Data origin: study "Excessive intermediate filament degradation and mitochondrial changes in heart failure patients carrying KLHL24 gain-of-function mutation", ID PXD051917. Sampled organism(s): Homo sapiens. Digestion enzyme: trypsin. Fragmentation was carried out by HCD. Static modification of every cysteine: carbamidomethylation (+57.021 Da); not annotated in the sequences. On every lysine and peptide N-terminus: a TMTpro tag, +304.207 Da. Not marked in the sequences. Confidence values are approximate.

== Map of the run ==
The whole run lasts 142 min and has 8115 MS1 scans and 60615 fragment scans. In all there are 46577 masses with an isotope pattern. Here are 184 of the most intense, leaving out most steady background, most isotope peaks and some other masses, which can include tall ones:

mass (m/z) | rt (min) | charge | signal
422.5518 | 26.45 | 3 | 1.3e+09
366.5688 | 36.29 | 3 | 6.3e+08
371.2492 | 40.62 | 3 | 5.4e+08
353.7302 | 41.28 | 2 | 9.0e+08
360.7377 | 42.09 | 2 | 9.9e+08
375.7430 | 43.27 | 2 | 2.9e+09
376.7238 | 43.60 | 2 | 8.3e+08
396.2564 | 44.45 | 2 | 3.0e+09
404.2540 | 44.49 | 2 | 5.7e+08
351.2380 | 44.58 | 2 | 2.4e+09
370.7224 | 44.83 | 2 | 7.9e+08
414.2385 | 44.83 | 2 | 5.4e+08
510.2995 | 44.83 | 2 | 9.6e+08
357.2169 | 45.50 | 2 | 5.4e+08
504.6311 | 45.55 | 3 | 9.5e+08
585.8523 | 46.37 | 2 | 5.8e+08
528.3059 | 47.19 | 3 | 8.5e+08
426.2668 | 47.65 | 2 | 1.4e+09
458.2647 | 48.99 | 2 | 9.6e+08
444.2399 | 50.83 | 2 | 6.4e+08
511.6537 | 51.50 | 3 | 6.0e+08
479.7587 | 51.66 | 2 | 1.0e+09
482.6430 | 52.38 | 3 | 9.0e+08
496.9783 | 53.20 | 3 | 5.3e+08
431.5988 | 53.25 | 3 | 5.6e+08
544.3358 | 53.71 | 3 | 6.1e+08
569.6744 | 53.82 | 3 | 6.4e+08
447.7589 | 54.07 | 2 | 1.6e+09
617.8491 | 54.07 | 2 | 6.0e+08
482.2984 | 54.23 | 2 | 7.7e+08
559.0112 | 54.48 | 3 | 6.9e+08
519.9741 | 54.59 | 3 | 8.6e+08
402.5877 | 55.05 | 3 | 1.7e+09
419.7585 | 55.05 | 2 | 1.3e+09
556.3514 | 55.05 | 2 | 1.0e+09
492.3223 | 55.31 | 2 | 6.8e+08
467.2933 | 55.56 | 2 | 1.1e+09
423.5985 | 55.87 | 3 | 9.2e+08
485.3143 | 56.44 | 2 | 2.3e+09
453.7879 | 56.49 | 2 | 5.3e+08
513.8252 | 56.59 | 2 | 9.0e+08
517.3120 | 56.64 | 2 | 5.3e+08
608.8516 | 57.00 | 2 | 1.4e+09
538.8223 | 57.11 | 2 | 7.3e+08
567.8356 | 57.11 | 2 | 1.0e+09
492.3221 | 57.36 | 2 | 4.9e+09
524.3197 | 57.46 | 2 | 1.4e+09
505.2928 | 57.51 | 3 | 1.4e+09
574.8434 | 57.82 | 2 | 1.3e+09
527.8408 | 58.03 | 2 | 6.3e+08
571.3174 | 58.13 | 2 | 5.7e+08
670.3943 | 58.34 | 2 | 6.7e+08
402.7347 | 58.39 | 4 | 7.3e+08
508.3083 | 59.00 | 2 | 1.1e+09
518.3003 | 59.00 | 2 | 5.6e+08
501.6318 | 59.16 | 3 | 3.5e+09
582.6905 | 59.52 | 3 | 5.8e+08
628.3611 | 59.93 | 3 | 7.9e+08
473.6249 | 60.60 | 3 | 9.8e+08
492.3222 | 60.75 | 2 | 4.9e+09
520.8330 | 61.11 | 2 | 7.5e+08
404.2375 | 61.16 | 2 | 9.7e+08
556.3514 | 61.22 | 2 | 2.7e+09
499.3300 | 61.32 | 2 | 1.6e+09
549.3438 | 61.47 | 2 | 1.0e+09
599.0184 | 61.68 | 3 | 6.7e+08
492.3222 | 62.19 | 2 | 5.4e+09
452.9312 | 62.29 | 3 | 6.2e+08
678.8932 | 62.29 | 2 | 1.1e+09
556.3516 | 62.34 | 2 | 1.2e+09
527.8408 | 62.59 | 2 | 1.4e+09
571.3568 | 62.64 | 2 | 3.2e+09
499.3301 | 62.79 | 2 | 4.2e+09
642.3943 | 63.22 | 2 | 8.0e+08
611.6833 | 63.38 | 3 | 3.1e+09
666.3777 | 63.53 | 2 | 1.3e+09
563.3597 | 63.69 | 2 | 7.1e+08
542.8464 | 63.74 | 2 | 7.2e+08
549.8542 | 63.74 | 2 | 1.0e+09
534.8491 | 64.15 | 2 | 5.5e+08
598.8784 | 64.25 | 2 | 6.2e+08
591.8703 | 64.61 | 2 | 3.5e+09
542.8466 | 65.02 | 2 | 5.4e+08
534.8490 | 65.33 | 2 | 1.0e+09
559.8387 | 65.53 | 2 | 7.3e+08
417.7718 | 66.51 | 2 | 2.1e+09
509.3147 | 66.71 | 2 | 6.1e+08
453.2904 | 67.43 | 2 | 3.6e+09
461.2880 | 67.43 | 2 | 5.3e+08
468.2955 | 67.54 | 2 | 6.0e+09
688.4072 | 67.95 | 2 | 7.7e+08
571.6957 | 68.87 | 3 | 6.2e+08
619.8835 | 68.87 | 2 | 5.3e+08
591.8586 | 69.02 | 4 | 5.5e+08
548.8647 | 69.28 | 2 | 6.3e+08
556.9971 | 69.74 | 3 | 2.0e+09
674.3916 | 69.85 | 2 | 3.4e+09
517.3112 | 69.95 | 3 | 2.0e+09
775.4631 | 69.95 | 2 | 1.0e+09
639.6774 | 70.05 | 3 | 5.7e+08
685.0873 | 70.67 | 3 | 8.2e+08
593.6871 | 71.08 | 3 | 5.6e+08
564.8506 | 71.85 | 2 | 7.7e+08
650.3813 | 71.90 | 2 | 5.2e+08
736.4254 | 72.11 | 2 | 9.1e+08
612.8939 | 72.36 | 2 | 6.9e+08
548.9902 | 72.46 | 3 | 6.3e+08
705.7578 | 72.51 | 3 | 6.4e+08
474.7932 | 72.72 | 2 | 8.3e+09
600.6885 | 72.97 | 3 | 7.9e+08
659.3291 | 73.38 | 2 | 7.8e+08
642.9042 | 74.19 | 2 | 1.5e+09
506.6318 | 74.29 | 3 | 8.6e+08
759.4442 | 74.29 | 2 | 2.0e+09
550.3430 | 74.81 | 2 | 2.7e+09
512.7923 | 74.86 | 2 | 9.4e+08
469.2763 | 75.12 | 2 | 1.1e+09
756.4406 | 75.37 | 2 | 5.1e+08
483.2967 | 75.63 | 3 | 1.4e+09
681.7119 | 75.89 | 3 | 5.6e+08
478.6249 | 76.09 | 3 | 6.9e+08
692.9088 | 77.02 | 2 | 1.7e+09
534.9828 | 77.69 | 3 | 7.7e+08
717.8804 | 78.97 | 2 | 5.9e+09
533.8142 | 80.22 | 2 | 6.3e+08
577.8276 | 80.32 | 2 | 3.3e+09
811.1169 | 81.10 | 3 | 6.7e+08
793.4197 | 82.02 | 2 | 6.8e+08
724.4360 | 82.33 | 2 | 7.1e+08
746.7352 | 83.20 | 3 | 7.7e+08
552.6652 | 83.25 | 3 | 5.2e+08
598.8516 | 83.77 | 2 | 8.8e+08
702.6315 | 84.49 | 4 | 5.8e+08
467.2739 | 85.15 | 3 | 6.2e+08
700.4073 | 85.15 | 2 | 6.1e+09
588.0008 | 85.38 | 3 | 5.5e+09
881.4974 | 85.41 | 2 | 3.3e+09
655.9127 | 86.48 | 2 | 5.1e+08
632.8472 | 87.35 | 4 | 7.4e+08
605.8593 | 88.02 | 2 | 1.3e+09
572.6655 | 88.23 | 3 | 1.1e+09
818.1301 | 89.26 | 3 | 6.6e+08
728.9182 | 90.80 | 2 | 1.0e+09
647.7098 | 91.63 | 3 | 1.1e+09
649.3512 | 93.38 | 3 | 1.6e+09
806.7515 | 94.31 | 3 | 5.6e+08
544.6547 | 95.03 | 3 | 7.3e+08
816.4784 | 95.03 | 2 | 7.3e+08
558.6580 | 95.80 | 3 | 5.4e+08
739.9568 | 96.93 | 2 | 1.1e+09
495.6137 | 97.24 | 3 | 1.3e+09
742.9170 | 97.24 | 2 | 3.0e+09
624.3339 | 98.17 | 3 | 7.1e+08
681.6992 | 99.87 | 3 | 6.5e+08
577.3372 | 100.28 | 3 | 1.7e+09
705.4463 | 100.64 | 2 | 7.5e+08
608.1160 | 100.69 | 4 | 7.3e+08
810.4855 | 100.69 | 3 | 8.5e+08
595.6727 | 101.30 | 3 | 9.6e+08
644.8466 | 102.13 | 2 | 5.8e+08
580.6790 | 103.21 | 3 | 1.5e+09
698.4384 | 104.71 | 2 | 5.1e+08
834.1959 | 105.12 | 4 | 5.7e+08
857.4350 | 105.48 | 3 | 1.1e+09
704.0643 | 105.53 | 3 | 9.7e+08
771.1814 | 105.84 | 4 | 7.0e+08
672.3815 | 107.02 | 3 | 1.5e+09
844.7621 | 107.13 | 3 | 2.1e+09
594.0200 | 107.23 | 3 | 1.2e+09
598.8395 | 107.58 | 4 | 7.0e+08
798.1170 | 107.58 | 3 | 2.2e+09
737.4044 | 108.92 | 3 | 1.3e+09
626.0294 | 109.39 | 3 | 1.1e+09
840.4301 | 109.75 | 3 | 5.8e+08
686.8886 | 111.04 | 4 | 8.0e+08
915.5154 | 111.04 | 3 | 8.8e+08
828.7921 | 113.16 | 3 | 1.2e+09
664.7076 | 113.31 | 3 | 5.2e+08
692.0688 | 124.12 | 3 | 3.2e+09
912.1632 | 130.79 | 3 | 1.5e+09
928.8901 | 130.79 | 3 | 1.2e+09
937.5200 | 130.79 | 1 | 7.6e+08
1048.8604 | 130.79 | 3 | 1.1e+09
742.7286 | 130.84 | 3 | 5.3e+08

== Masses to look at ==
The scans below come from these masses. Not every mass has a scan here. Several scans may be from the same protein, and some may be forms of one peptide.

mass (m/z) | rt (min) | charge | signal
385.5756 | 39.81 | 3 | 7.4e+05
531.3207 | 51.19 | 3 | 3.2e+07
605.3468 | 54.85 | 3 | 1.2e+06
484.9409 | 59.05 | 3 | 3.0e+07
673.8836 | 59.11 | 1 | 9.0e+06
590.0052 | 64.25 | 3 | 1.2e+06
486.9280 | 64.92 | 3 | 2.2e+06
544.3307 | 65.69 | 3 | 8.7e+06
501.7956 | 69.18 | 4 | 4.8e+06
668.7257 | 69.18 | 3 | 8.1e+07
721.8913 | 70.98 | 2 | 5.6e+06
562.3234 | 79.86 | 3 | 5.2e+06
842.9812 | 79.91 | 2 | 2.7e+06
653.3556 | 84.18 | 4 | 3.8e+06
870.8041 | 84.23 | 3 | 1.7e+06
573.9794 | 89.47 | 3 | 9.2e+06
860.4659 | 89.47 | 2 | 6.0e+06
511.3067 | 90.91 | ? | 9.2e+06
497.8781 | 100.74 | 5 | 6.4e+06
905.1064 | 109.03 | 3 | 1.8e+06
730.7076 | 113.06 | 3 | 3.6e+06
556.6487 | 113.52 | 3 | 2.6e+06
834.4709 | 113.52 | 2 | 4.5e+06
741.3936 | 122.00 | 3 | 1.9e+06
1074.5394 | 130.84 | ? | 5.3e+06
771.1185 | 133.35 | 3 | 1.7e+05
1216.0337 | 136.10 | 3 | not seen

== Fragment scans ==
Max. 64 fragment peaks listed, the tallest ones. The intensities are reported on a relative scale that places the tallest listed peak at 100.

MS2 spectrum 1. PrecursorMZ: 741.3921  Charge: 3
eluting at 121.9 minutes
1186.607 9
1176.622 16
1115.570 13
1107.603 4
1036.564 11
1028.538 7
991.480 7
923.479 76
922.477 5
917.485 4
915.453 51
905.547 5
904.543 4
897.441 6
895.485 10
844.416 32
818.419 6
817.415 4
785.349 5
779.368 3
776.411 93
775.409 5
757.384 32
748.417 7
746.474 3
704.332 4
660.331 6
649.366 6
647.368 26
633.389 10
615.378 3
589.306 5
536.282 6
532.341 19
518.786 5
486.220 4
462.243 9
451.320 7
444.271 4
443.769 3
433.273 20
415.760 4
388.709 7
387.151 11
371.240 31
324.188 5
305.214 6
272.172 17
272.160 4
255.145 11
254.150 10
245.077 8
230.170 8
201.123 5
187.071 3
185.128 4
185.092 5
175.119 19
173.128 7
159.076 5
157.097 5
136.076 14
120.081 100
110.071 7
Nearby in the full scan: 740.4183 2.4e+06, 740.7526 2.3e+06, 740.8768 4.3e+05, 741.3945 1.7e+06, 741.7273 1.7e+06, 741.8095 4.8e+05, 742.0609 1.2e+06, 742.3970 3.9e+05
Top hit: QVDEFLASIASPSSDVPR
Estimated confidence: confident
Source protein: Inositol hexakisphosphate and diphosphoinositol-pentakisphosphate kinase 2 (PPIP5K2, O43314)
Ion assignments: 175.119 [y1 +R] | 272.172 [y2 +P] | 371.240 [y3 +V] | 660.331 [y6 +SSD] | 757.384 [y7 +P] | 844.416 [y8 +S] | 915.453 [y9 +A] | 1028.538 [y10 +I] | 1115.570 [y11 +S] | 1186.607 [y12 +A] | 433.273 [b1 +Q] | 532.341 [b2 +V] | 647.368 [b3 +D] | 776.411 [b4 +E] | 923.479 [b5 +F] | 1036.564 [b6 +L] | 1107.603 [b7 +A] | 255.145 [y2-NH3] | 897.441 [y9-H2O] | 1176.622 [b8-H2O] | 748.417 [a4] | 895.485 [a5] | 157.097 [internal SP-CO] | 159.076 [internal AS] | 173.128 [internal SI-CO] | 185.092 [internal SP] | 185.128 [internal LA] | 201.123 [internal SI] | 245.077 [internal DE] | 254.150 [internal LAS-H2O] | 272.160 [internal LAS] | 387.151 [internal PSSD] | 486.220 [internal PSSDV] | 120.081 [immonium F] | 305.214 [tag ion]
Further peaks fit a co-eluting peptide: VGATLTGVGELVLDNNSVR (3+, m/z 740.08): 589.306 [y5] | 633.389 [b4] | 704.332 [y6] | 746.474 [b5] | 817.415 [y7] | 904.543 [b7]

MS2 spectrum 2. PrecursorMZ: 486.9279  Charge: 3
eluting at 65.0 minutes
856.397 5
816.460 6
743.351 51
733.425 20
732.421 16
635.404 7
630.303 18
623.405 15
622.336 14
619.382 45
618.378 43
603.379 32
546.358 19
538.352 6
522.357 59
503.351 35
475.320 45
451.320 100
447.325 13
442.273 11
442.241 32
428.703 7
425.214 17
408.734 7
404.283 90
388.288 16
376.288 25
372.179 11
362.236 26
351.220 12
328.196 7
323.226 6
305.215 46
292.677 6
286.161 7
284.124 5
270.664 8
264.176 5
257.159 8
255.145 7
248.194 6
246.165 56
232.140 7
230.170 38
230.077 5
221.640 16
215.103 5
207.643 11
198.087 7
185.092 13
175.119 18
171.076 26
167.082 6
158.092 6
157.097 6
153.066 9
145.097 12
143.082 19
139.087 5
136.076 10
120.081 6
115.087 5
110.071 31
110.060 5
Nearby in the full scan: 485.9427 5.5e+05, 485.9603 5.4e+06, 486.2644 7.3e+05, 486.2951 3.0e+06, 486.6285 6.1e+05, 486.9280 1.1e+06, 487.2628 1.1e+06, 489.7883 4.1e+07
Top hit: GLAGP[Oxidation]P[Oxidation]GMP[Oxidation]GPR
Estimated confidence: likely
Source protein: Collagen alpha-1(III) chain (COL3A1, P02461), if the peptide is right
Ion assignments: 175.119 [y1 +R] | 442.241 [y4 +P[Oxidation]GP] | 630.303 [y6 +GM] | 743.351 [y7 +P[Oxidation]] | 372.179 [y7++] | 856.397 [y8 +P[Oxidation]] | 428.703 [y8++] | 362.236 [b1 +G] | 475.320 [b2 +L] | 546.358 [b3 +A] | 603.379 [b4 +G] | 158.092 [y1-NH3] | 255.145 [y2-NH3] | 425.214 [y4-NH3] | 447.325 [a2] | 284.124 [internal GP[Oxidation]P[Oxidation]] | 305.215 [tag ion]

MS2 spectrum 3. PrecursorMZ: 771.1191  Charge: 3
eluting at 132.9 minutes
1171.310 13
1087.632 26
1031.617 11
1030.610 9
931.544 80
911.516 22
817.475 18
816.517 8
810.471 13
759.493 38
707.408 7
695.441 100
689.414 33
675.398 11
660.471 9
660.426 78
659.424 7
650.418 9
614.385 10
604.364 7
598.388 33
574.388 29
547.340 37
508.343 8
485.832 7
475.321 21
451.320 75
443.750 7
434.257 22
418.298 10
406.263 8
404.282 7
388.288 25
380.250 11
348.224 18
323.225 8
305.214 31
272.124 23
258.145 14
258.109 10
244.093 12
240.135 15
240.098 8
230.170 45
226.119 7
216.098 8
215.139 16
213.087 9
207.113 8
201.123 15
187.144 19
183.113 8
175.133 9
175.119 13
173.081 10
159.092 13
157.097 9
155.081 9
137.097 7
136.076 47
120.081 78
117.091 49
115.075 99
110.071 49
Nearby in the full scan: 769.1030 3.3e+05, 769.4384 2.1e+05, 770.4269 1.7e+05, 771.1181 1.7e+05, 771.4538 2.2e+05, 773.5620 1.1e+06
Top hit: EILVGDVGVTITDPFK
Estimated confidence: confident
Source protein: Destrin (DSTN, P60981)
Ion assignments: 451.320 [y1 +K] | 598.388 [y2 +F] | 695.441 [y3 +P] | 348.224 [y3++] | 810.471 [y4 +D] | 911.516 [y5 +T] | 434.257 [b1 +E] | 547.340 [b2 +I] | 660.426 [b3 +L] | 759.493 [b4 +V] | 816.517 [b5 +G] | 931.544 [b6 +D] | 1030.610 [b7 +V] | 1087.632 [b8 +G] | 406.263 [a1] | 157.097 [internal VG] | 183.113 [internal VT-H2O] | 187.144 [internal TI-CO] | 201.123 [internal VT] | 213.087 [internal DP] | 215.139 [internal TI] | 240.135 [internal GVT-H2O] | 258.145 [internal GVT] | 272.124 [internal VGD] | 120.081 [immonium F] | 305.214 [tag ion] | 1031.617 [b7 M+1]

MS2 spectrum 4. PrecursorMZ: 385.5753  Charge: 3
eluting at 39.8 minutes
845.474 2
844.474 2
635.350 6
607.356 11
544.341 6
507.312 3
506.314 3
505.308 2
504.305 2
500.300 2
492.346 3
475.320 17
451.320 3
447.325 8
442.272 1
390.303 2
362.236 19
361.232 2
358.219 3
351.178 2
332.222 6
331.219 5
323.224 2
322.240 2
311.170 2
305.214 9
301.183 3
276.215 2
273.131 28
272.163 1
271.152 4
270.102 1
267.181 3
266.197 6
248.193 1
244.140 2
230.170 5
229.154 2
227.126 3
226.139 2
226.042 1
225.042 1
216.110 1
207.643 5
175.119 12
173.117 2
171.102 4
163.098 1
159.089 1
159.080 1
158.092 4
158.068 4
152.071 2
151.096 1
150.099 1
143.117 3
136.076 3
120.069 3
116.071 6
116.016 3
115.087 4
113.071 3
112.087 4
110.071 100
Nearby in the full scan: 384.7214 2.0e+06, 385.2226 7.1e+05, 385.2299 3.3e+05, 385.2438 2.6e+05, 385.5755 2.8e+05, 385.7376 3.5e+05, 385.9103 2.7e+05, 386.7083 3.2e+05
Top hit: none found

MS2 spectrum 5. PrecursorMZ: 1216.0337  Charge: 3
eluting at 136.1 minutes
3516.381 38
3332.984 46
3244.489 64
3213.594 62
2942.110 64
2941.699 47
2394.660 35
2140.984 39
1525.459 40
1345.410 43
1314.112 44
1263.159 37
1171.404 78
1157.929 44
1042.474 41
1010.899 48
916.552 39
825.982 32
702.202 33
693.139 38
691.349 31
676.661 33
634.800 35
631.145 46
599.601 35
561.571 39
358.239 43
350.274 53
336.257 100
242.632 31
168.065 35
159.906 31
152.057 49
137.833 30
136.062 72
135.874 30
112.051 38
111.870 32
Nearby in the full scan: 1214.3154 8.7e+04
Top hit: no peptide assigned

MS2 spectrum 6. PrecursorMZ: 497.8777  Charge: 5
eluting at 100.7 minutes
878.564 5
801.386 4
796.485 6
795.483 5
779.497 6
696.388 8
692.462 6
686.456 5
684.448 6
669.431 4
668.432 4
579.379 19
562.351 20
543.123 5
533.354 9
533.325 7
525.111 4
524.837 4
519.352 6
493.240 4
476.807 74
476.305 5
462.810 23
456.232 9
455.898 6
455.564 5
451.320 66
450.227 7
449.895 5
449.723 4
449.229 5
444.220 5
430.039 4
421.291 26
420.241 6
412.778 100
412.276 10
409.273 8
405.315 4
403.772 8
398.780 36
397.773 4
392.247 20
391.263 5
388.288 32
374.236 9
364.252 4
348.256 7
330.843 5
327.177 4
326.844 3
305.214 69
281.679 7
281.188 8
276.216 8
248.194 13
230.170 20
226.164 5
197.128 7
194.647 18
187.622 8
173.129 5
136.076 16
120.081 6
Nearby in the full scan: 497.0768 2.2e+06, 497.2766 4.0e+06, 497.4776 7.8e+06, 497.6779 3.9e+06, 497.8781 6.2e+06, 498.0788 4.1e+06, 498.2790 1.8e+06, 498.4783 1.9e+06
Top hit: no reliable match

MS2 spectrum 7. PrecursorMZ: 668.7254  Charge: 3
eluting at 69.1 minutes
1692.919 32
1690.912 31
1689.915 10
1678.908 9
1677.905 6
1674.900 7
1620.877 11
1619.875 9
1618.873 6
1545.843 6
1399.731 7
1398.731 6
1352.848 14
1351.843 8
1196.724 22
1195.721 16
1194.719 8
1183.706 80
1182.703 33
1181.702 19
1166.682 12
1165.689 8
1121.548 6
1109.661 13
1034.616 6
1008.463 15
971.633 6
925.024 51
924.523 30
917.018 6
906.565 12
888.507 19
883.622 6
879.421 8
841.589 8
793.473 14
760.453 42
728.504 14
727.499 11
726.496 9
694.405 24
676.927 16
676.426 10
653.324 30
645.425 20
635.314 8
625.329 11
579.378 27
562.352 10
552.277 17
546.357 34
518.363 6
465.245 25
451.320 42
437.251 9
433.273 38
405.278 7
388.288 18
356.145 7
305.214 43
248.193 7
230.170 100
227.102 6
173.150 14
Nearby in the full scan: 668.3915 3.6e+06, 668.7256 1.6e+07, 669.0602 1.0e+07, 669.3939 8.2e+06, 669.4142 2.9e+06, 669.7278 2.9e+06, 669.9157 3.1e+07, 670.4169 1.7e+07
Top hit: CSTPEEIKK
Estimated confidence: confident
Source protein: Destrin (DSTN, P60981)
Ion assignments: 451.320 [y1 +K] | 883.622 [y2 +K] | 1351.843 [y6] | 676.426 [y6++] | 465.245 [b1 +C] | 552.277 [b2 +S] | 653.324 [b3 +T] | 879.421 [b5 +PE] | 1008.463 [b6 +E] | 1121.548 [b7 +I] | 635.314 [b3-H2O] | 437.251 [a1] | 625.329 [a3] | 305.214 [tag ion] | 676.927 [y6++ M+1] | 1352.848 [y6 M+1]

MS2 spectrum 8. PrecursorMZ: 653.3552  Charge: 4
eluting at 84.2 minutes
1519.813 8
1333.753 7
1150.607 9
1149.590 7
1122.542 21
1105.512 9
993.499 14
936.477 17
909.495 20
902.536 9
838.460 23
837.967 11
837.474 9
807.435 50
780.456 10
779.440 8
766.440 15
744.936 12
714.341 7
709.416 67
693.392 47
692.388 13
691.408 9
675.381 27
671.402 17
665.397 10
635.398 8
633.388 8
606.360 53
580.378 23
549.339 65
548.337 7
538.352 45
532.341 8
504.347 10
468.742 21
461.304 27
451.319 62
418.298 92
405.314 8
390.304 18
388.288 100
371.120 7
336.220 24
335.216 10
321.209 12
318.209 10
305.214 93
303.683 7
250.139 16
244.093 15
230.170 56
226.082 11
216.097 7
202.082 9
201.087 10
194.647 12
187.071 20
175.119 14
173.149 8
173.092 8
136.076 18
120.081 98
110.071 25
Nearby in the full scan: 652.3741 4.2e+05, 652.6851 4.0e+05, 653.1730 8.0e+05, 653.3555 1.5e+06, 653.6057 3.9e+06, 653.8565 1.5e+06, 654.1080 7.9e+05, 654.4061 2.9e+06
Top hit: LMGSNEGEFKAEGNSK
Estimated confidence: confident
Source protein: Collagen alpha-1(III) chain (COL3A1, P02461)
Ion assignments: 451.319 [y1 +K] | 538.352 [y2 +S] | 709.416 [y4 +GN] | 838.460 [y5 +E] | 909.495 [y6 +A] | 671.402 [y7++ +K] | 744.936 [y8++ +F] | 837.967 [y10++ +GE] | 418.298 [b1 +L] | 549.339 [b2 +M] | 606.360 [b3 +G] | 693.392 [b4 +S] | 807.435 [b5 +N] | 936.477 [b6 +E] | 993.499 [b7 +G] | 1122.542 [b8 +E] | 691.408 [y4-H2O] | 692.388 [y4-NH3] | 675.381 [b4-H2O] | 1105.512 [b8-NH3] | 390.304 [a1] | 665.397 [a4] | 779.440 [a5] | 173.092 [internal AE-CO] | 187.071 [internal EG] | 201.087 [internal AE] | 202.082 [internal SN] | 216.097 [internal NE-CO] | 226.082 [internal NE-H2O] | 244.093 [internal NE] | 504.347 [internal KA] | 580.378 [internal FK] | 633.388 [internal KAE] | 766.440 [internal GEFK] | 780.456 [internal EFKA] | 120.081 [immonium F] | 305.214 [tag ion]

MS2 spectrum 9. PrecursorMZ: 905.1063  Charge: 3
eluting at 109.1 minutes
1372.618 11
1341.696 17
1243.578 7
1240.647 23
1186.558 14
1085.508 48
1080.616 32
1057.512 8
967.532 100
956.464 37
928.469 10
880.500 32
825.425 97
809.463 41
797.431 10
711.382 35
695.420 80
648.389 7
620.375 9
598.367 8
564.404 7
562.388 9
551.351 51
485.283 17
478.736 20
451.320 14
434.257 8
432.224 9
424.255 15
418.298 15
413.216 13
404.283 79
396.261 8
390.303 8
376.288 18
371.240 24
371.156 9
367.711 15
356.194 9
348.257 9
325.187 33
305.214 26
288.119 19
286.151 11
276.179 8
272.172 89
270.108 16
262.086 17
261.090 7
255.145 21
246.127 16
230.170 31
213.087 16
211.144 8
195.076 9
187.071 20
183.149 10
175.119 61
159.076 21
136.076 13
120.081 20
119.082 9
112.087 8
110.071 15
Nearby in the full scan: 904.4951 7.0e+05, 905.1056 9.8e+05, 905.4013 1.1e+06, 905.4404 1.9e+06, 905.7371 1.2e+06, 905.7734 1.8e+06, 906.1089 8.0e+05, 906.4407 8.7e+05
Top hit: VFCNMETGETCISANPLNVPR
Estimated confidence: confident
Source protein: Collagen alpha-1(III) chain (COL3A1, P02461)
Ion assignments: 175.119 [y1 +R] | 272.172 [y2 +P] | 371.240 [y3 +V] | 485.283 [y4 +N] | 598.367 [y5 +L] | 695.420 [y6 +P] | 809.463 [y7 +N] | 880.500 [y8 +A] | 967.532 [y9 +S] | 1080.616 [y10 +I] | 1240.647 [y11 +C] | 1341.696 [y12 +T] | 404.283 [b1 +V] | 551.351 [b2 +F] | 711.382 [b3 +C] | 825.425 [b4 +N] | 956.464 [b5 +M] | 1085.508 [b6 +E] | 1186.558 [b7 +T] | 1243.578 [b8 +G] | 1372.618 [b9 +E] | 255.145 [y2-NH3] | 376.288 [a1] | 797.431 [a4] | 928.469 [a5] | 1057.512 [a6] | 159.076 [internal TG] | 183.149 [internal PL-CO] | 187.071 [internal GE] | 211.144 [internal PL] | 261.090 [internal ME] | 262.086 [internal TC] | 270.108 [internal ETG-H2O] | 288.119 [internal ETG] | 325.187 [internal NPL] | 424.255 [internal PLNV] | 112.087 [immonium R-NH3] | 120.081 [immonium F] | 305.214 [tag ion]

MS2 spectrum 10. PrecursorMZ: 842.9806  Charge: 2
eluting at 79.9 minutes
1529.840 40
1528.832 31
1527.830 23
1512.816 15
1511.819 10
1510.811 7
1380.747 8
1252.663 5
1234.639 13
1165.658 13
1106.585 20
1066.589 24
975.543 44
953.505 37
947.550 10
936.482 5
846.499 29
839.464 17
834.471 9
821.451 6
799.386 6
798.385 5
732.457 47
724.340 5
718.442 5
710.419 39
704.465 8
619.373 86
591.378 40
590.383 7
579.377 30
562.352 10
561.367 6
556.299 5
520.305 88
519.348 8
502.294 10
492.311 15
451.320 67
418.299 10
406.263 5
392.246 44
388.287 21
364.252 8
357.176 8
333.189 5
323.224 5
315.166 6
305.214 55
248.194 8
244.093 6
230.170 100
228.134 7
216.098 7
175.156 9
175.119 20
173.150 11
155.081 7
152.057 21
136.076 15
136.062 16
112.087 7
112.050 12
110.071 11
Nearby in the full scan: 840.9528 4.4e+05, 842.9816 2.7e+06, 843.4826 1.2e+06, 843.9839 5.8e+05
Top hit: SQVINEMQK
Estimated confidence: confident
Source protein: Autophagy protein 5 (ATG5, Q9H1Y0)
Ion assignments: 451.320 [y1 +K] | 579.377 [y2 +Q] | 710.419 [y3 +M] | 839.464 [y4 +E] | 953.505 [y5 +N] | 1066.589 [y6 +I] | 1165.658 [y7 +V] | 392.246 [b1 +S] | 520.305 [b2 +Q] | 619.373 [b3 +V] | 732.457 [b4 +I] | 846.499 [b5 +N] | 975.543 [b6 +E] | 1106.585 [b7 +M] | 1234.639 [b8 +Q] | 561.367 [y2-H2O] | 562.352 [y2-NH3] | 821.451 [y4-H2O] | 936.482 [y5-NH3] | 502.294 [b2-H2O] | 364.252 [a1] | 492.311 [a2] | 591.378 [a3] | 704.465 [a4] | 947.550 [a6] | 834.471 [precursor-NH3++] | 216.098 [internal NE-CO] | 228.134 [internal QV] | 244.093 [internal NE] | 357.176 [internal INE] | 305.214 [tag ion]

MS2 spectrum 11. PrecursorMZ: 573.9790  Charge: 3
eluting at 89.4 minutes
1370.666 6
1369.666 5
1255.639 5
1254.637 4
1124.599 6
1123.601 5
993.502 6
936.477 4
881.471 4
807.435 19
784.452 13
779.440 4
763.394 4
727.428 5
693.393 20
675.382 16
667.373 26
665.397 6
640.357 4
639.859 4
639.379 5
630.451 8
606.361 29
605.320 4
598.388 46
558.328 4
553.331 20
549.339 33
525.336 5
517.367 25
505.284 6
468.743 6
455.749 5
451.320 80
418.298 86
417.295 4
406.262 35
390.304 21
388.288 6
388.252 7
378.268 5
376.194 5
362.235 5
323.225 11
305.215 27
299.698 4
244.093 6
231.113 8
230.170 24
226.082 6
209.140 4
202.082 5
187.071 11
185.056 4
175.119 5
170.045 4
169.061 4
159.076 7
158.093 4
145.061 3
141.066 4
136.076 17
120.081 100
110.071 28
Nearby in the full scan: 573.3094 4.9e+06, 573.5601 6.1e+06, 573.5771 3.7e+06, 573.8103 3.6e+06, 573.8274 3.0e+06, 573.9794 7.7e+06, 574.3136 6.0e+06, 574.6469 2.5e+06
Relative to scan 8, this peptide measures about 890.48 Da lighter. The peaks in common include scan 8's b1, b2, b3, b4, b5, b6, b7 and y1. Shifted by that mass, divided by the ion's charge: scan 8's y8++ to 299.698 (y2++ here).
Top hit: LMGSNEGEFK
Estimated confidence: confident
Source protein: Collagen alpha-1(III) chain (COL3A1, P02461)
Ion assignments: 451.320 [y1 +K] | 598.388 [y2 +F] | 299.698 [y2++] | 727.428 [y3 +E] | 784.452 [y4 +G] | 418.298 [b1 +L] | 549.339 [b2 +M] | 606.361 [b3 +G] | 693.393 [b4 +S] | 807.435 [b5 +N] | 936.477 [b6 +E] | 993.502 [b7 +G] | 675.382 [b4-H2O] | 390.304 [a1] | 665.397 [a4] | 779.440 [a5] | 145.061 [internal GS] | 159.076 [internal EG-CO] | 169.061 [internal EG-H2O] | 187.071 [internal EG] | 202.082 [internal SN] | 226.082 [internal NE-H2O] | 244.093 [internal NE] | 120.081 [immonium F] | 305.215 [tag ion]

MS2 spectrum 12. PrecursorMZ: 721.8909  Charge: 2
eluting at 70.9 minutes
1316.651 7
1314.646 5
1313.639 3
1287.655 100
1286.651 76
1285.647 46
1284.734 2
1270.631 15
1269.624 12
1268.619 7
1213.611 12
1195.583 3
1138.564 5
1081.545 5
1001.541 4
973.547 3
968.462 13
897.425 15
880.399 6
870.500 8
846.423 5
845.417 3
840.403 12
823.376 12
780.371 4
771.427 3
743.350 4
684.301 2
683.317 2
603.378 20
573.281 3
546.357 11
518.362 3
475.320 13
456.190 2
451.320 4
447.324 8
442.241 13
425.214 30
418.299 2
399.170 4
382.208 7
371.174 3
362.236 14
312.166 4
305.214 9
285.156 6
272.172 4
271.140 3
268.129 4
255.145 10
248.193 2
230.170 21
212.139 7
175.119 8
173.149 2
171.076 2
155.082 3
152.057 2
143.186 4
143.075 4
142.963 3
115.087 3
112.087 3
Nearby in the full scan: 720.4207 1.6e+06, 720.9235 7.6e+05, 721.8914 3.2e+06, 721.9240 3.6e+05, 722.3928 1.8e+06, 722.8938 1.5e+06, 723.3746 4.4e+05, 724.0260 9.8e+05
Top hit: GLAGPP[Oxidation]GMP[Oxidation]GPR
Estimated confidence: likely
Source protein: Collagen alpha-1(III) chain (COL3A1, P02461), if the peptide is right
Ion assignments: 175.119 [y1 +R] | 272.172 [y2 +P] | 442.241 [y4 +P[Oxidation]G] | 573.281 [y5 +M] | 743.350 [y7 +P[Oxidation]G] | 840.403 [y8 +P] | 897.425 [y9 +G] | 968.462 [y10 +A] | 1081.545 [y11 +L] | 362.236 [b1 +G] | 475.320 [b2 +L] | 546.357 [b3 +A] | 603.378 [b4 +G] | 870.500 [b7 +PP[Oxidation]G] | 1001.541 [b8 +M] | 255.145 [y2-NH3] | 312.166 [y3-NH3] | 425.214 [y4-NH3] | 823.376 [y8-NH3] | 880.399 [y9-NH3] | 447.324 [a2] | 518.362 [a3] | 973.547 [a8] | 268.129 [internal GPP[Oxidation]] | 399.170 [internal PP[Oxidation]GM] | 112.087 [immonium R-NH3] | 305.214 [tag ion]

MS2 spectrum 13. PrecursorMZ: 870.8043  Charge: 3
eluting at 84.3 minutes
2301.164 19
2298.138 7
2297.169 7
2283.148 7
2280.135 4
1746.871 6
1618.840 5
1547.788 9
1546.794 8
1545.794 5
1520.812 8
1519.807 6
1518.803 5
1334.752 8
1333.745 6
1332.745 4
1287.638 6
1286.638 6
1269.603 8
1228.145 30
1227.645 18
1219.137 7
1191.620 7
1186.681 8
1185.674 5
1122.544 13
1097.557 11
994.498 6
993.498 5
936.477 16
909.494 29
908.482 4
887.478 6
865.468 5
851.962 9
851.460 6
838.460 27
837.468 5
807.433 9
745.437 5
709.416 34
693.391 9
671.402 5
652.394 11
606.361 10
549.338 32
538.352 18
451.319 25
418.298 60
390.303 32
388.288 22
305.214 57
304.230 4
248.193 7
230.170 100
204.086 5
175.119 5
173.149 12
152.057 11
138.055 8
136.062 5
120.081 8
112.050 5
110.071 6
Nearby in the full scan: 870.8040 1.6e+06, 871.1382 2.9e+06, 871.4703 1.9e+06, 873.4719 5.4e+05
The same neutral mass as scan 8, in a different charge state and at about the same time. Recurring here: that scan's b7, b8, y1, y2, y4, y5, y6 and y7++.
Top hit: LMGSNEGEFKAEGNSK
Estimated confidence: confident
Source protein: Collagen alpha-1(III) chain (COL3A1, P02461)
Ion assignments: 451.319 [y1 +K] | 538.352 [y2 +S] | 652.394 [y3 +N] | 709.416 [y4 +G] | 838.460 [y5 +E] | 909.494 [y6 +A] | 671.402 [y7++ +K] | 418.298 [b1 +L] | 549.338 [b2 +M] | 606.361 [b3 +G] | 693.391 [b4 +S] | 807.433 [b5 +N] | 936.477 [b6 +E] | 993.498 [b7 +G] | 1122.544 [b8 +E] | 1269.603 [b9 +F] | 851.460 [b10++ +K] | 390.303 [a1] | 908.482 [a6] | 120.081 [immonium F] | 305.214 [tag ion] | 851.962 [b10++ M+1]

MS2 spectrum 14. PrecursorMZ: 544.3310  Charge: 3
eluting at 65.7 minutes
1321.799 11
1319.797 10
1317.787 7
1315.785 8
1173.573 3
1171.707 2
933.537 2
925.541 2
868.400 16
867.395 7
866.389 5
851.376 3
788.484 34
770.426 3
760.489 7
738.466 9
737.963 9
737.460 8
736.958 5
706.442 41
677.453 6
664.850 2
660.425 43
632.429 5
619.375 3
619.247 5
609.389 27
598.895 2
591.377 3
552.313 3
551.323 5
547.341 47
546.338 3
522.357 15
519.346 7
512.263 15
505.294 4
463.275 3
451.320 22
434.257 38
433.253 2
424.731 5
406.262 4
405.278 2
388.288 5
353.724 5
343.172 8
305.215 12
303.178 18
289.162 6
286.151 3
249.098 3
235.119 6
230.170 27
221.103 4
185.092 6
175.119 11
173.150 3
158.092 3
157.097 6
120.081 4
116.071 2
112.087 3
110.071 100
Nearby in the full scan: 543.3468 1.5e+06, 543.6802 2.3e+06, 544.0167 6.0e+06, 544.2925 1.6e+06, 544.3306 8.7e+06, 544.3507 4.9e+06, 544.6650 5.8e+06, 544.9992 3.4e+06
Top hit: EIIQHPSAK
Estimated confidence: confident
Source protein: R-spondin-3 (RSPO3, Q9BXY4)
Ion assignments: 451.320 [y1 +K] | 522.357 [y2 +A] | 609.389 [y3 +S] | 706.442 [y4 +P] | 353.724 [y4++] | 434.257 [b1 +E] | 547.341 [b2 +I] | 660.425 [b3 +I] | 788.484 [b4 +Q] | 925.541 [b5 +H] | 463.275 [b5++] | 591.377 [y3-H2O] | 406.262 [a1] | 519.346 [a2] | 632.429 [a3] | 760.489 [a4] | 157.097 [internal PS-CO] | 185.092 [internal PS] | 235.119 [internal HP] | 110.071 [immonium H] | 305.215 [tag ion]

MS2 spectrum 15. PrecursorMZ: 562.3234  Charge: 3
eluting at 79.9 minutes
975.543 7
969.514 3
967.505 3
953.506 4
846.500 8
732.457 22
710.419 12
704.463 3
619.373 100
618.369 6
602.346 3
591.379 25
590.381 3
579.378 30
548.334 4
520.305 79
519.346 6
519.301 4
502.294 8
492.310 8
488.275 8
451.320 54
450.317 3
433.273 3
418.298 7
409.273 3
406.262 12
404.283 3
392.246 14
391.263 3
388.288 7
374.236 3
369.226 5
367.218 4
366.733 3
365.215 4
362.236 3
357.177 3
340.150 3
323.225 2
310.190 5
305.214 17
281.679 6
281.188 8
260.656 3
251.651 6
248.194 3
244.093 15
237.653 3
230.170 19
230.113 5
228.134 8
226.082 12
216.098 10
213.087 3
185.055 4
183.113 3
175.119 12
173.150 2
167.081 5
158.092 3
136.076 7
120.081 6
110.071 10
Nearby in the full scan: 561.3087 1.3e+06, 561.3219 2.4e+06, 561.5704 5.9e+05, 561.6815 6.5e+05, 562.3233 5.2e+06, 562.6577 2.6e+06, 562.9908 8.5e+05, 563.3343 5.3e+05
Same neutral mass as scan 10, at another charge and at about the same time. Recurring here: scan 10's b3, b4, b5, b6, y1, y2, y3 and y5.
Top hit: SQVINEMQK
Estimated confidence: confident
Source protein: Autophagy protein 5 (ATG5, Q9H1Y0)
Ion assignments: 451.320 [y1 +K] | 579.378 [y2 +Q] | 710.419 [y3 +M] | 953.506 [y5 +NE] | 392.246 [b1 +S] | 520.305 [b2 +Q] | 619.373 [b3 +V] | 732.457 [b4 +I] | 846.500 [b5 +N] | 975.543 [b6 +E] | 281.679 [y2-NH3++] | 502.294 [b2-H2O] | 602.346 [b3-NH3] | 492.310 [a2] | 591.379 [a3] | 704.463 [a4] | 216.098 [internal NE-CO] | 226.082 [internal NE-H2O] | 228.134 [internal QV] | 244.093 [internal NE] | 357.177 [internal INE] | 305.214 [tag ion]

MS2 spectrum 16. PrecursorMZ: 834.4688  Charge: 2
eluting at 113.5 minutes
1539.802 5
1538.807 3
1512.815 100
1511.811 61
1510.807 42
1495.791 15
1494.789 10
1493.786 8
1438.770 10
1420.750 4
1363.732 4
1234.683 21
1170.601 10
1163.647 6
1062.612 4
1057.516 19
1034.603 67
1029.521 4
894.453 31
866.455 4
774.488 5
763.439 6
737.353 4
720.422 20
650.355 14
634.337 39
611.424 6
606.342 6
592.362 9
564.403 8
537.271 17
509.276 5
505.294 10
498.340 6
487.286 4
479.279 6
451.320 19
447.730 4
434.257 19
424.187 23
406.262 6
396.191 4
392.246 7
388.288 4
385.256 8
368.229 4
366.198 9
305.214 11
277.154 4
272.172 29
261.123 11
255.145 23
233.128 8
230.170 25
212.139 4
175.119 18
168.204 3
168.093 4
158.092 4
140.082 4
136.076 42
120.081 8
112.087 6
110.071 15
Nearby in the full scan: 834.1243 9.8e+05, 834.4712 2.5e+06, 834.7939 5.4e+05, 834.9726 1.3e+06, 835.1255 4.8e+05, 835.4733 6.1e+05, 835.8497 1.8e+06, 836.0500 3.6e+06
Top hit: EAEPYYLLLPR
Estimated confidence: confident
Source protein: Autophagy protein 5 (ATG5, Q9H1Y0)
Ion assignments: 175.119 [y1 +R] | 272.172 [y2 +P] | 385.256 [y3 +L] | 498.340 [y4 +L] | 611.424 [y5 +L] | 774.488 [y6 +Y] | 1034.603 [y8 +PY] | 1163.647 [y9 +E] | 1234.683 [y10 +A] | 434.257 [b1 +E] | 505.294 [b2 +A] | 634.337 [b3 +E] | 894.453 [b5 +PY] | 1057.516 [b6 +Y] | 1170.601 [b7 +L] | 158.092 [y1-NH3] | 255.145 [y2-NH3] | 368.229 [y3-NH3] | 487.286 [b2-H2O] | 406.262 [a1] | 606.342 [a3] | 866.455 [a5] | 1029.521 [a6] | 233.128 [internal PY-CO] | 261.123 [internal PY] | 277.154 [internal YL] | 424.187 [internal PYY] | 537.271 [internal PYYL] | 650.355 [internal PYYLL] | 763.439 [internal PYYLLL] | 112.087 [immonium R-NH3] | 136.076 [immonium Y] | 305.214 [tag ion]

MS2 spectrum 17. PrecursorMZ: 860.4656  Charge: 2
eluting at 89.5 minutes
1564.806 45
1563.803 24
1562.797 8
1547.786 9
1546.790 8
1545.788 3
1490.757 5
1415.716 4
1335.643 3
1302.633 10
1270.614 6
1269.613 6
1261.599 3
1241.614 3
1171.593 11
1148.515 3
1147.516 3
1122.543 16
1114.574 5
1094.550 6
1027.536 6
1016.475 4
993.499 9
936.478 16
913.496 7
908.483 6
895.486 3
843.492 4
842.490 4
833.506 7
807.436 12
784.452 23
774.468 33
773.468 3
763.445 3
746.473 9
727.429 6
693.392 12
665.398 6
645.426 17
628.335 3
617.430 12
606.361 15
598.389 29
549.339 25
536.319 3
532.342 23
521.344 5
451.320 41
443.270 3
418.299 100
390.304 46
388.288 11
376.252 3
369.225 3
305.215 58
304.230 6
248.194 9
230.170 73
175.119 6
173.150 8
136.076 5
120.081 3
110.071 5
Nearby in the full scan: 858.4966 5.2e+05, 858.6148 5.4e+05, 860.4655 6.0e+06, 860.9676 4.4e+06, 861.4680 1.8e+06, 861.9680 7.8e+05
Same neutral mass as scan 11, at another charge and at about the same time. The peaks in common include that scan's b4, b5, b6, b7, y1, y2, y3 and y4.
Top hit: LMGSNEGEFK
Estimated confidence: confident
Source protein: Collagen alpha-1(III) chain (COL3A1, P02461)
Ion assignments: 451.320 [y1 +K] | 598.389 [y2 +F] | 727.429 [y3 +E] | 784.452 [y4 +G] | 913.496 [y5 +E] | 1027.536 [y6 +N] | 1114.574 [y7 +S] | 1171.593 [y8 +G] | 1302.633 [y9 +M] | 418.299 [b1 +L] | 549.339 [b2 +M] | 606.361 [b3 +G] | 693.392 [b4 +S] | 807.436 [b5 +N] | 936.478 [b6 +E] | 993.499 [b7 +G] | 1122.543 [b8 +E] | 1269.613 [b9 +F] | 895.486 [y5-H2O] | 390.304 [a1] | 521.344 [a2] | 665.398 [a4] | 908.483 [a6] | 1094.550 [a8] | 1241.614 [a9] | 120.081 [immonium F] | 305.215 [tag ion] | 1270.614 [b9 M+1]

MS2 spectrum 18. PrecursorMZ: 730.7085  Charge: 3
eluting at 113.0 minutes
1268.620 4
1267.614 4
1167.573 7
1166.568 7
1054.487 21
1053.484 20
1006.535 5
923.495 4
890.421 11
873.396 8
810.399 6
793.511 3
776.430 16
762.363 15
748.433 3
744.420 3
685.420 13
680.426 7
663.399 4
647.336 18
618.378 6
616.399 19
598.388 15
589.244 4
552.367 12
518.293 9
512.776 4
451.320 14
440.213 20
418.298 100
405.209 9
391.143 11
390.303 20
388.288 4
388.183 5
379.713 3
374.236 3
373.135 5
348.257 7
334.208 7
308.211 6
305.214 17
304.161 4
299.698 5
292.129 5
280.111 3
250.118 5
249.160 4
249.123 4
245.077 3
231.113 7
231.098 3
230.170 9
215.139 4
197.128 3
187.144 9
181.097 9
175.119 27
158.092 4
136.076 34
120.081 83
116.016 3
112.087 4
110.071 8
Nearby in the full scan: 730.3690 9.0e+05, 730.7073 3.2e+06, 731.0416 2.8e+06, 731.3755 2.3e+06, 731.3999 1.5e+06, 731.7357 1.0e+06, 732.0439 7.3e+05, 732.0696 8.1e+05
Top hit: IPTCFTLYQDEITER
Estimated confidence: confident
Source protein: Autophagy protein 5 (ATG5, Q9H1Y0)
Ion assignments: 175.119 [y1 +R] | 304.161 [y2 +E] | 405.209 [y3 +T] | 518.293 [y4 +I] | 647.336 [y5 +E] | 762.363 [y6 +D] | 890.421 [y7 +Q] | 1053.484 [y8 +Y] | 1166.568 [y9 +L] | 1267.614 [y10 +T] | 418.298 [b1 +I] | 616.399 [b3 +PT] | 776.430 [b4 +C] | 923.495 [b5 +F] | 158.092 [y1-NH3] | 388.183 [y3-NH3] | 873.396 [y7-NH3] | 598.388 [b3-H2O] | 1006.535 [b6-H2O] | 390.303 [a1] | 748.433 [a4] | 187.144 [internal TL-CO] | 197.128 [internal TL-H2O] | 215.139 [internal TL] | 231.098 [internal TE] | 231.113 [internal FT-H2O] | 245.077 [internal DE] | 249.123 [internal FT] | 292.129 [internal YQ] | 373.135 [internal QDE] | 112.087 [immonium R-NH3] | 120.081 [immonium F] | 136.076 [immonium Y] | 305.214 [tag ion] | 1054.487 [y8 M+1] | 1167.573 [y9 M+1] | 1268.620 [y10 M+1]

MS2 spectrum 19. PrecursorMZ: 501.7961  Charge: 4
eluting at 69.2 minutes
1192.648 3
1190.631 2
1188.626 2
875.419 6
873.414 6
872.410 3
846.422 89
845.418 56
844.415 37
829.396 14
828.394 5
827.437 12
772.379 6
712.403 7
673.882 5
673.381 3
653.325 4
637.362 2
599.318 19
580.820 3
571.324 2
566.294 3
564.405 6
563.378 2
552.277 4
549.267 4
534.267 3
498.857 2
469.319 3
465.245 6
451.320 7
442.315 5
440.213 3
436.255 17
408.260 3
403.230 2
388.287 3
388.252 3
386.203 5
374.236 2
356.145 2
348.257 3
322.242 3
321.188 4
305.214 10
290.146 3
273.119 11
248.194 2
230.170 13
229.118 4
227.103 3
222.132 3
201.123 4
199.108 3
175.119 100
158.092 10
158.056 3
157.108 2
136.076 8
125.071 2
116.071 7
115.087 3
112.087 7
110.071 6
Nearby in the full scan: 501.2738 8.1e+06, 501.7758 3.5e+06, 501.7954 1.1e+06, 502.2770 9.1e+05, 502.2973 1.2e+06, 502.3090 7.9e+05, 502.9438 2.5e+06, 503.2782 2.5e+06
The same neutral mass as scan 7, in a different charge state and at about the same time. The peaks in common include scan 7's b1, b2, b3 and y1.
Top hit: CSTPEEIKK
Estimated confidence: probable
Source protein: Destrin (DSTN, P60981)
Ion assignments: 451.320 [y1 +K] | 442.315 [y2++ +K] | 498.857 [y3++ +I] | 563.378 [y4++ +E] | 465.245 [b1 +C] | 552.277 [b2 +S] | 653.325 [b3 +T] | 534.267 [b2-H2O] | 305.214 [tag ion]

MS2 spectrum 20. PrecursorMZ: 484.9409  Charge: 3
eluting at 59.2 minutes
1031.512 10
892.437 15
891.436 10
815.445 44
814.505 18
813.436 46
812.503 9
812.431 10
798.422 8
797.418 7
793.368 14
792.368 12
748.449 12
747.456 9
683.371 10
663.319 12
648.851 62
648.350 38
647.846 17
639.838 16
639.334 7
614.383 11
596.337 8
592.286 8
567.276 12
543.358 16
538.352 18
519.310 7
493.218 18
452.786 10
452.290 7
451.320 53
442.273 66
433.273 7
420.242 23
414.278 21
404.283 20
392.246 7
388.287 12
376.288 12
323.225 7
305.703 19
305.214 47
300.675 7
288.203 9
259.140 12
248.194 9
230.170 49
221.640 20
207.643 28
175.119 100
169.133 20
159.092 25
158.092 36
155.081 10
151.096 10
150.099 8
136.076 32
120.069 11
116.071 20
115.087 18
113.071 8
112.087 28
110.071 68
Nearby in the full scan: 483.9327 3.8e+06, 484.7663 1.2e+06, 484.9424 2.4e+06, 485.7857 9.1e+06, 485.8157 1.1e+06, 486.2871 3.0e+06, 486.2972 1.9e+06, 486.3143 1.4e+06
Top hit: HTGEWSK
Estimated confidence: probable
Source protein: Collagen alpha-1(III) chain (COL3A1, P02461)
Ion assignments: 451.320 [y1 +K] | 538.352 [y2 +S] | 442.273 [b1 +H] | 221.640 [b1++] | 300.675 [b3++ +TG] | 414.278 [a1] | 110.071 [immonium H] | 159.092 [immonium W] | 305.214 [tag ion]

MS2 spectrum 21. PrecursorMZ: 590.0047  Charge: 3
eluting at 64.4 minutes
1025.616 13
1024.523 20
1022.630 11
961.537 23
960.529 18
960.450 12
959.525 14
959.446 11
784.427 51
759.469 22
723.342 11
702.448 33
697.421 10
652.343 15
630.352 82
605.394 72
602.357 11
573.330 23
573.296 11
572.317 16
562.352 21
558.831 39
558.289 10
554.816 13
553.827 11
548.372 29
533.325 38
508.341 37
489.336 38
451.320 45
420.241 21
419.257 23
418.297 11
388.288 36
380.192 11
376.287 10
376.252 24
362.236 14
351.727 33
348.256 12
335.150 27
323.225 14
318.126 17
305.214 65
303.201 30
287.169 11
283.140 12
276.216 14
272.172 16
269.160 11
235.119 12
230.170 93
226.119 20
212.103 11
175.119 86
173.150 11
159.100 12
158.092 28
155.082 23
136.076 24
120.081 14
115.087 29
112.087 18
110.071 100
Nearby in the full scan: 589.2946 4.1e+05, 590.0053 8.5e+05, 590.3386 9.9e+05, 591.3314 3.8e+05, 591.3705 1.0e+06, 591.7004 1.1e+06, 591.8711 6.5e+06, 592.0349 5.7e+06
Top hit: GGPGGPGPQGPPGK
Estimated confidence: confident
Source protein: Collagen alpha-1(III) chain (COL3A1, P02461)
Ion assignments: 451.320 [y1 +K] | 508.341 [y2 +G] | 605.394 [y3 +P] | 303.201 [y3++] | 702.448 [y4 +P] | 351.727 [y4++] | 759.469 [y5 +G] | 362.236 [b1 +G] | 419.257 [b2 +G] | 573.330 [b4 +PG] | 630.352 [b5 +G] | 784.427 [b7 +PG] | 602.357 [a5] | 212.103 [internal GPG] | 283.140 [internal GPQ] | 380.192 [internal PGPQ] | 305.214 [tag ion]

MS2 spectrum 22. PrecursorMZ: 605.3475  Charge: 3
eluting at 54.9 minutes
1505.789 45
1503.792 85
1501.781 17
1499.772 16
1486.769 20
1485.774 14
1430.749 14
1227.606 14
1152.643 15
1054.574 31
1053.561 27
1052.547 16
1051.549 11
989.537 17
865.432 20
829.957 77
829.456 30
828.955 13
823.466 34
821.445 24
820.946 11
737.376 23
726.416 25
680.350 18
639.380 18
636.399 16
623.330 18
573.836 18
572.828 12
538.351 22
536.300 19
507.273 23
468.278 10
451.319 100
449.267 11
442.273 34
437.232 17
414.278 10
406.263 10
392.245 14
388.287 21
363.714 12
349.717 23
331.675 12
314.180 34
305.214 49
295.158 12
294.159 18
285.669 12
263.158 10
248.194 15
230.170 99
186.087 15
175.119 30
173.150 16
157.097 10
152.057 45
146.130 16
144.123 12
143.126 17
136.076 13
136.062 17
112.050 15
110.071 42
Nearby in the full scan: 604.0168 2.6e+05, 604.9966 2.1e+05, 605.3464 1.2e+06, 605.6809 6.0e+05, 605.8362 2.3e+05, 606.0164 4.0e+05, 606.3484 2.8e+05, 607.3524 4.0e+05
Top hit: no confident match
Some peaks fit a peptide that may have been co-isolated: SGSSGGQQPSGMK (3+, m/z 605.99): 449.267 [b2] | 451.319 [y1] | 536.300 [b3] | 623.330 [b4] | 639.380 [y3] | 680.350 [b5] | 726.416 [y4] | 737.376 [b6] | 823.466 [y5] | 865.432 [b7]

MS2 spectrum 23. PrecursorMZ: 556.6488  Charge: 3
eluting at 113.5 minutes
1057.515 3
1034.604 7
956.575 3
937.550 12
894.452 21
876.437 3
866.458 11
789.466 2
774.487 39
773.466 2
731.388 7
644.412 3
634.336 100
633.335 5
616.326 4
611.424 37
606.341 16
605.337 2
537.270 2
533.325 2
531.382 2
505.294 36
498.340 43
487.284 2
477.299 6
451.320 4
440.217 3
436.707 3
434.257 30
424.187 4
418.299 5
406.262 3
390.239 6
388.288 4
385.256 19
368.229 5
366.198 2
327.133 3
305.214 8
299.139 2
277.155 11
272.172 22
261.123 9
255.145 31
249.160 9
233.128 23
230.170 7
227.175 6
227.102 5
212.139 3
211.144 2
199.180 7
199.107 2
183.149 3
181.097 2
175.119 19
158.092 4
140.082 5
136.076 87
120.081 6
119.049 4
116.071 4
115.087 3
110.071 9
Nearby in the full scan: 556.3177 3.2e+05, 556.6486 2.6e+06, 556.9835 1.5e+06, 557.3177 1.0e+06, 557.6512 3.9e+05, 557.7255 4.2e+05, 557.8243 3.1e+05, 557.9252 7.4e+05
Same neutral mass as scan 16, at another charge and at about the same time. Shared peaks include scan 16's b6, y1, y2, y3, y4, y5, y6 and y8.
Top hit: EAEPYYLLLPR
Estimated confidence: confident
Source protein: Autophagy protein 5 (ATG5, Q9H1Y0)
Ion assignments: 175.119 [y1 +R] | 272.172 [y2 +P] | 385.256 [y3 +L] | 498.340 [y4 +L] | 611.424 [y5 +L] | 774.487 [y6 +Y] | 937.550 [y7 +Y] | 1034.604 [y8 +P] | 434.257 [b1 +E] | 505.294 [b2 +A] | 634.336 [b3 +E] | 731.388 [b4 +P] | 894.452 [b5 +Y] | 1057.515 [b6 +Y] | 158.092 [y1-NH3] | 255.145 [y2-NH3] | 368.229 [y3-NH3] | 487.284 [b2-H2O] | 616.326 [b3-H2O] | 876.437 [b5-H2O] | 406.262 [a1] | 477.299 [a2] | 606.341 [a3] | 866.458 [a5] | 183.149 [internal LP-CO] | 199.107 [internal EP-CO] | 199.180 [internal LL-CO] | 211.144 [internal LP] | 227.102 [internal EP] | 227.175 [internal LL] | 233.128 [internal PY-CO] | 249.160 [internal YL-CO] | 261.123 [internal PY] | 277.155 [internal YL] | 299.139 [internal YY-CO] | 327.133 [internal YY] | 390.239 [internal YLL] | 424.187 [internal PYY] | 440.217 [internal YYL] | 537.270 [internal PYYL] | 136.076 [immonium Y] | 305.214 [tag ion]

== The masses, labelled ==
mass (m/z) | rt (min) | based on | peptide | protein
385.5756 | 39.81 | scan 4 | not assigned | -
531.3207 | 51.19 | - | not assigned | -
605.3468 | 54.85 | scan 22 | not assigned | -
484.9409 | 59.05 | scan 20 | HTGEWSK | COL3A1
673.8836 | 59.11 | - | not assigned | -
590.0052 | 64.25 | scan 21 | GGPGGPGPQGPPGK | COL3A1
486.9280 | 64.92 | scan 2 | GLAGP[Oxidation]P[Oxidation]GMP[Oxidation]GPR (uncertain) | COL3A1, if the peptide is right
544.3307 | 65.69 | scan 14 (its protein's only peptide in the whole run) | EIIQHPSAK | RSPO3 (rests on one peptide)
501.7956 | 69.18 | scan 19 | CSTPEEIKK | DSTN
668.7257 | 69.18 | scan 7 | CSTPEEIKK | DSTN
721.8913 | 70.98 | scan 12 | GLAGPP[Oxidation]GMP[Oxidation]GPR (uncertain) | COL3A1, if the peptide is right
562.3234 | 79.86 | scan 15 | SQVINEMQK | ATG5
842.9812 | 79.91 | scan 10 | SQVINEMQK | ATG5
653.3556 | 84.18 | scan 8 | LMGSNEGEFKAEGNSK | COL3A1
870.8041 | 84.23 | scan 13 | LMGSNEGEFKAEGNSK | COL3A1
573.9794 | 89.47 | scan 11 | LMGSNEGEFK | COL3A1
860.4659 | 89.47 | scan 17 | LMGSNEGEFK | COL3A1
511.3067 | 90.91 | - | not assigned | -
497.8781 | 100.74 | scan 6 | not assigned | -
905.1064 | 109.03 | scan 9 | VFCNMETGETCISANPLNVPR | COL3A1
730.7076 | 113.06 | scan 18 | IPTCFTLYQDEITER | ATG5
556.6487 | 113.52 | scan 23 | EAEPYYLLLPR | ATG5
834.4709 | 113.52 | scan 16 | EAEPYYLLLPR | ATG5
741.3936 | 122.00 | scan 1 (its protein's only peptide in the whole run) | QVDEFLASIASPSSDVPR | PPIP5K2 (rests on one peptide)
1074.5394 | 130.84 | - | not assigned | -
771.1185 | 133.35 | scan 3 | EILVGDVGVTITDPFK | DSTN
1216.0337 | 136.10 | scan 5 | not assigned | -

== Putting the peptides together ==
- Scans 3, 7 and 19: 2 peptides of Destrin (DSTN, P60981). These scans cover residues 23-31 and 54-69 of its 165 residues.
- Scans 8, 9, 11, 13, 17, 20 and 21: 5 peptides of Collagen alpha-1(III) chain (COL3A1, P02461). These scans cover residues 597-610, 1292-1312, 1392-1407 and 1420-1426 of its 1466 residues. Scans 2 and 12 may belong here too.
- Scans 10, 15, 16, 18 and 23: 3 peptides of Autophagy protein 5 (ATG5, Q9H1Y0). These scans cover residues 16-41 and 139-147 of its 275 residues.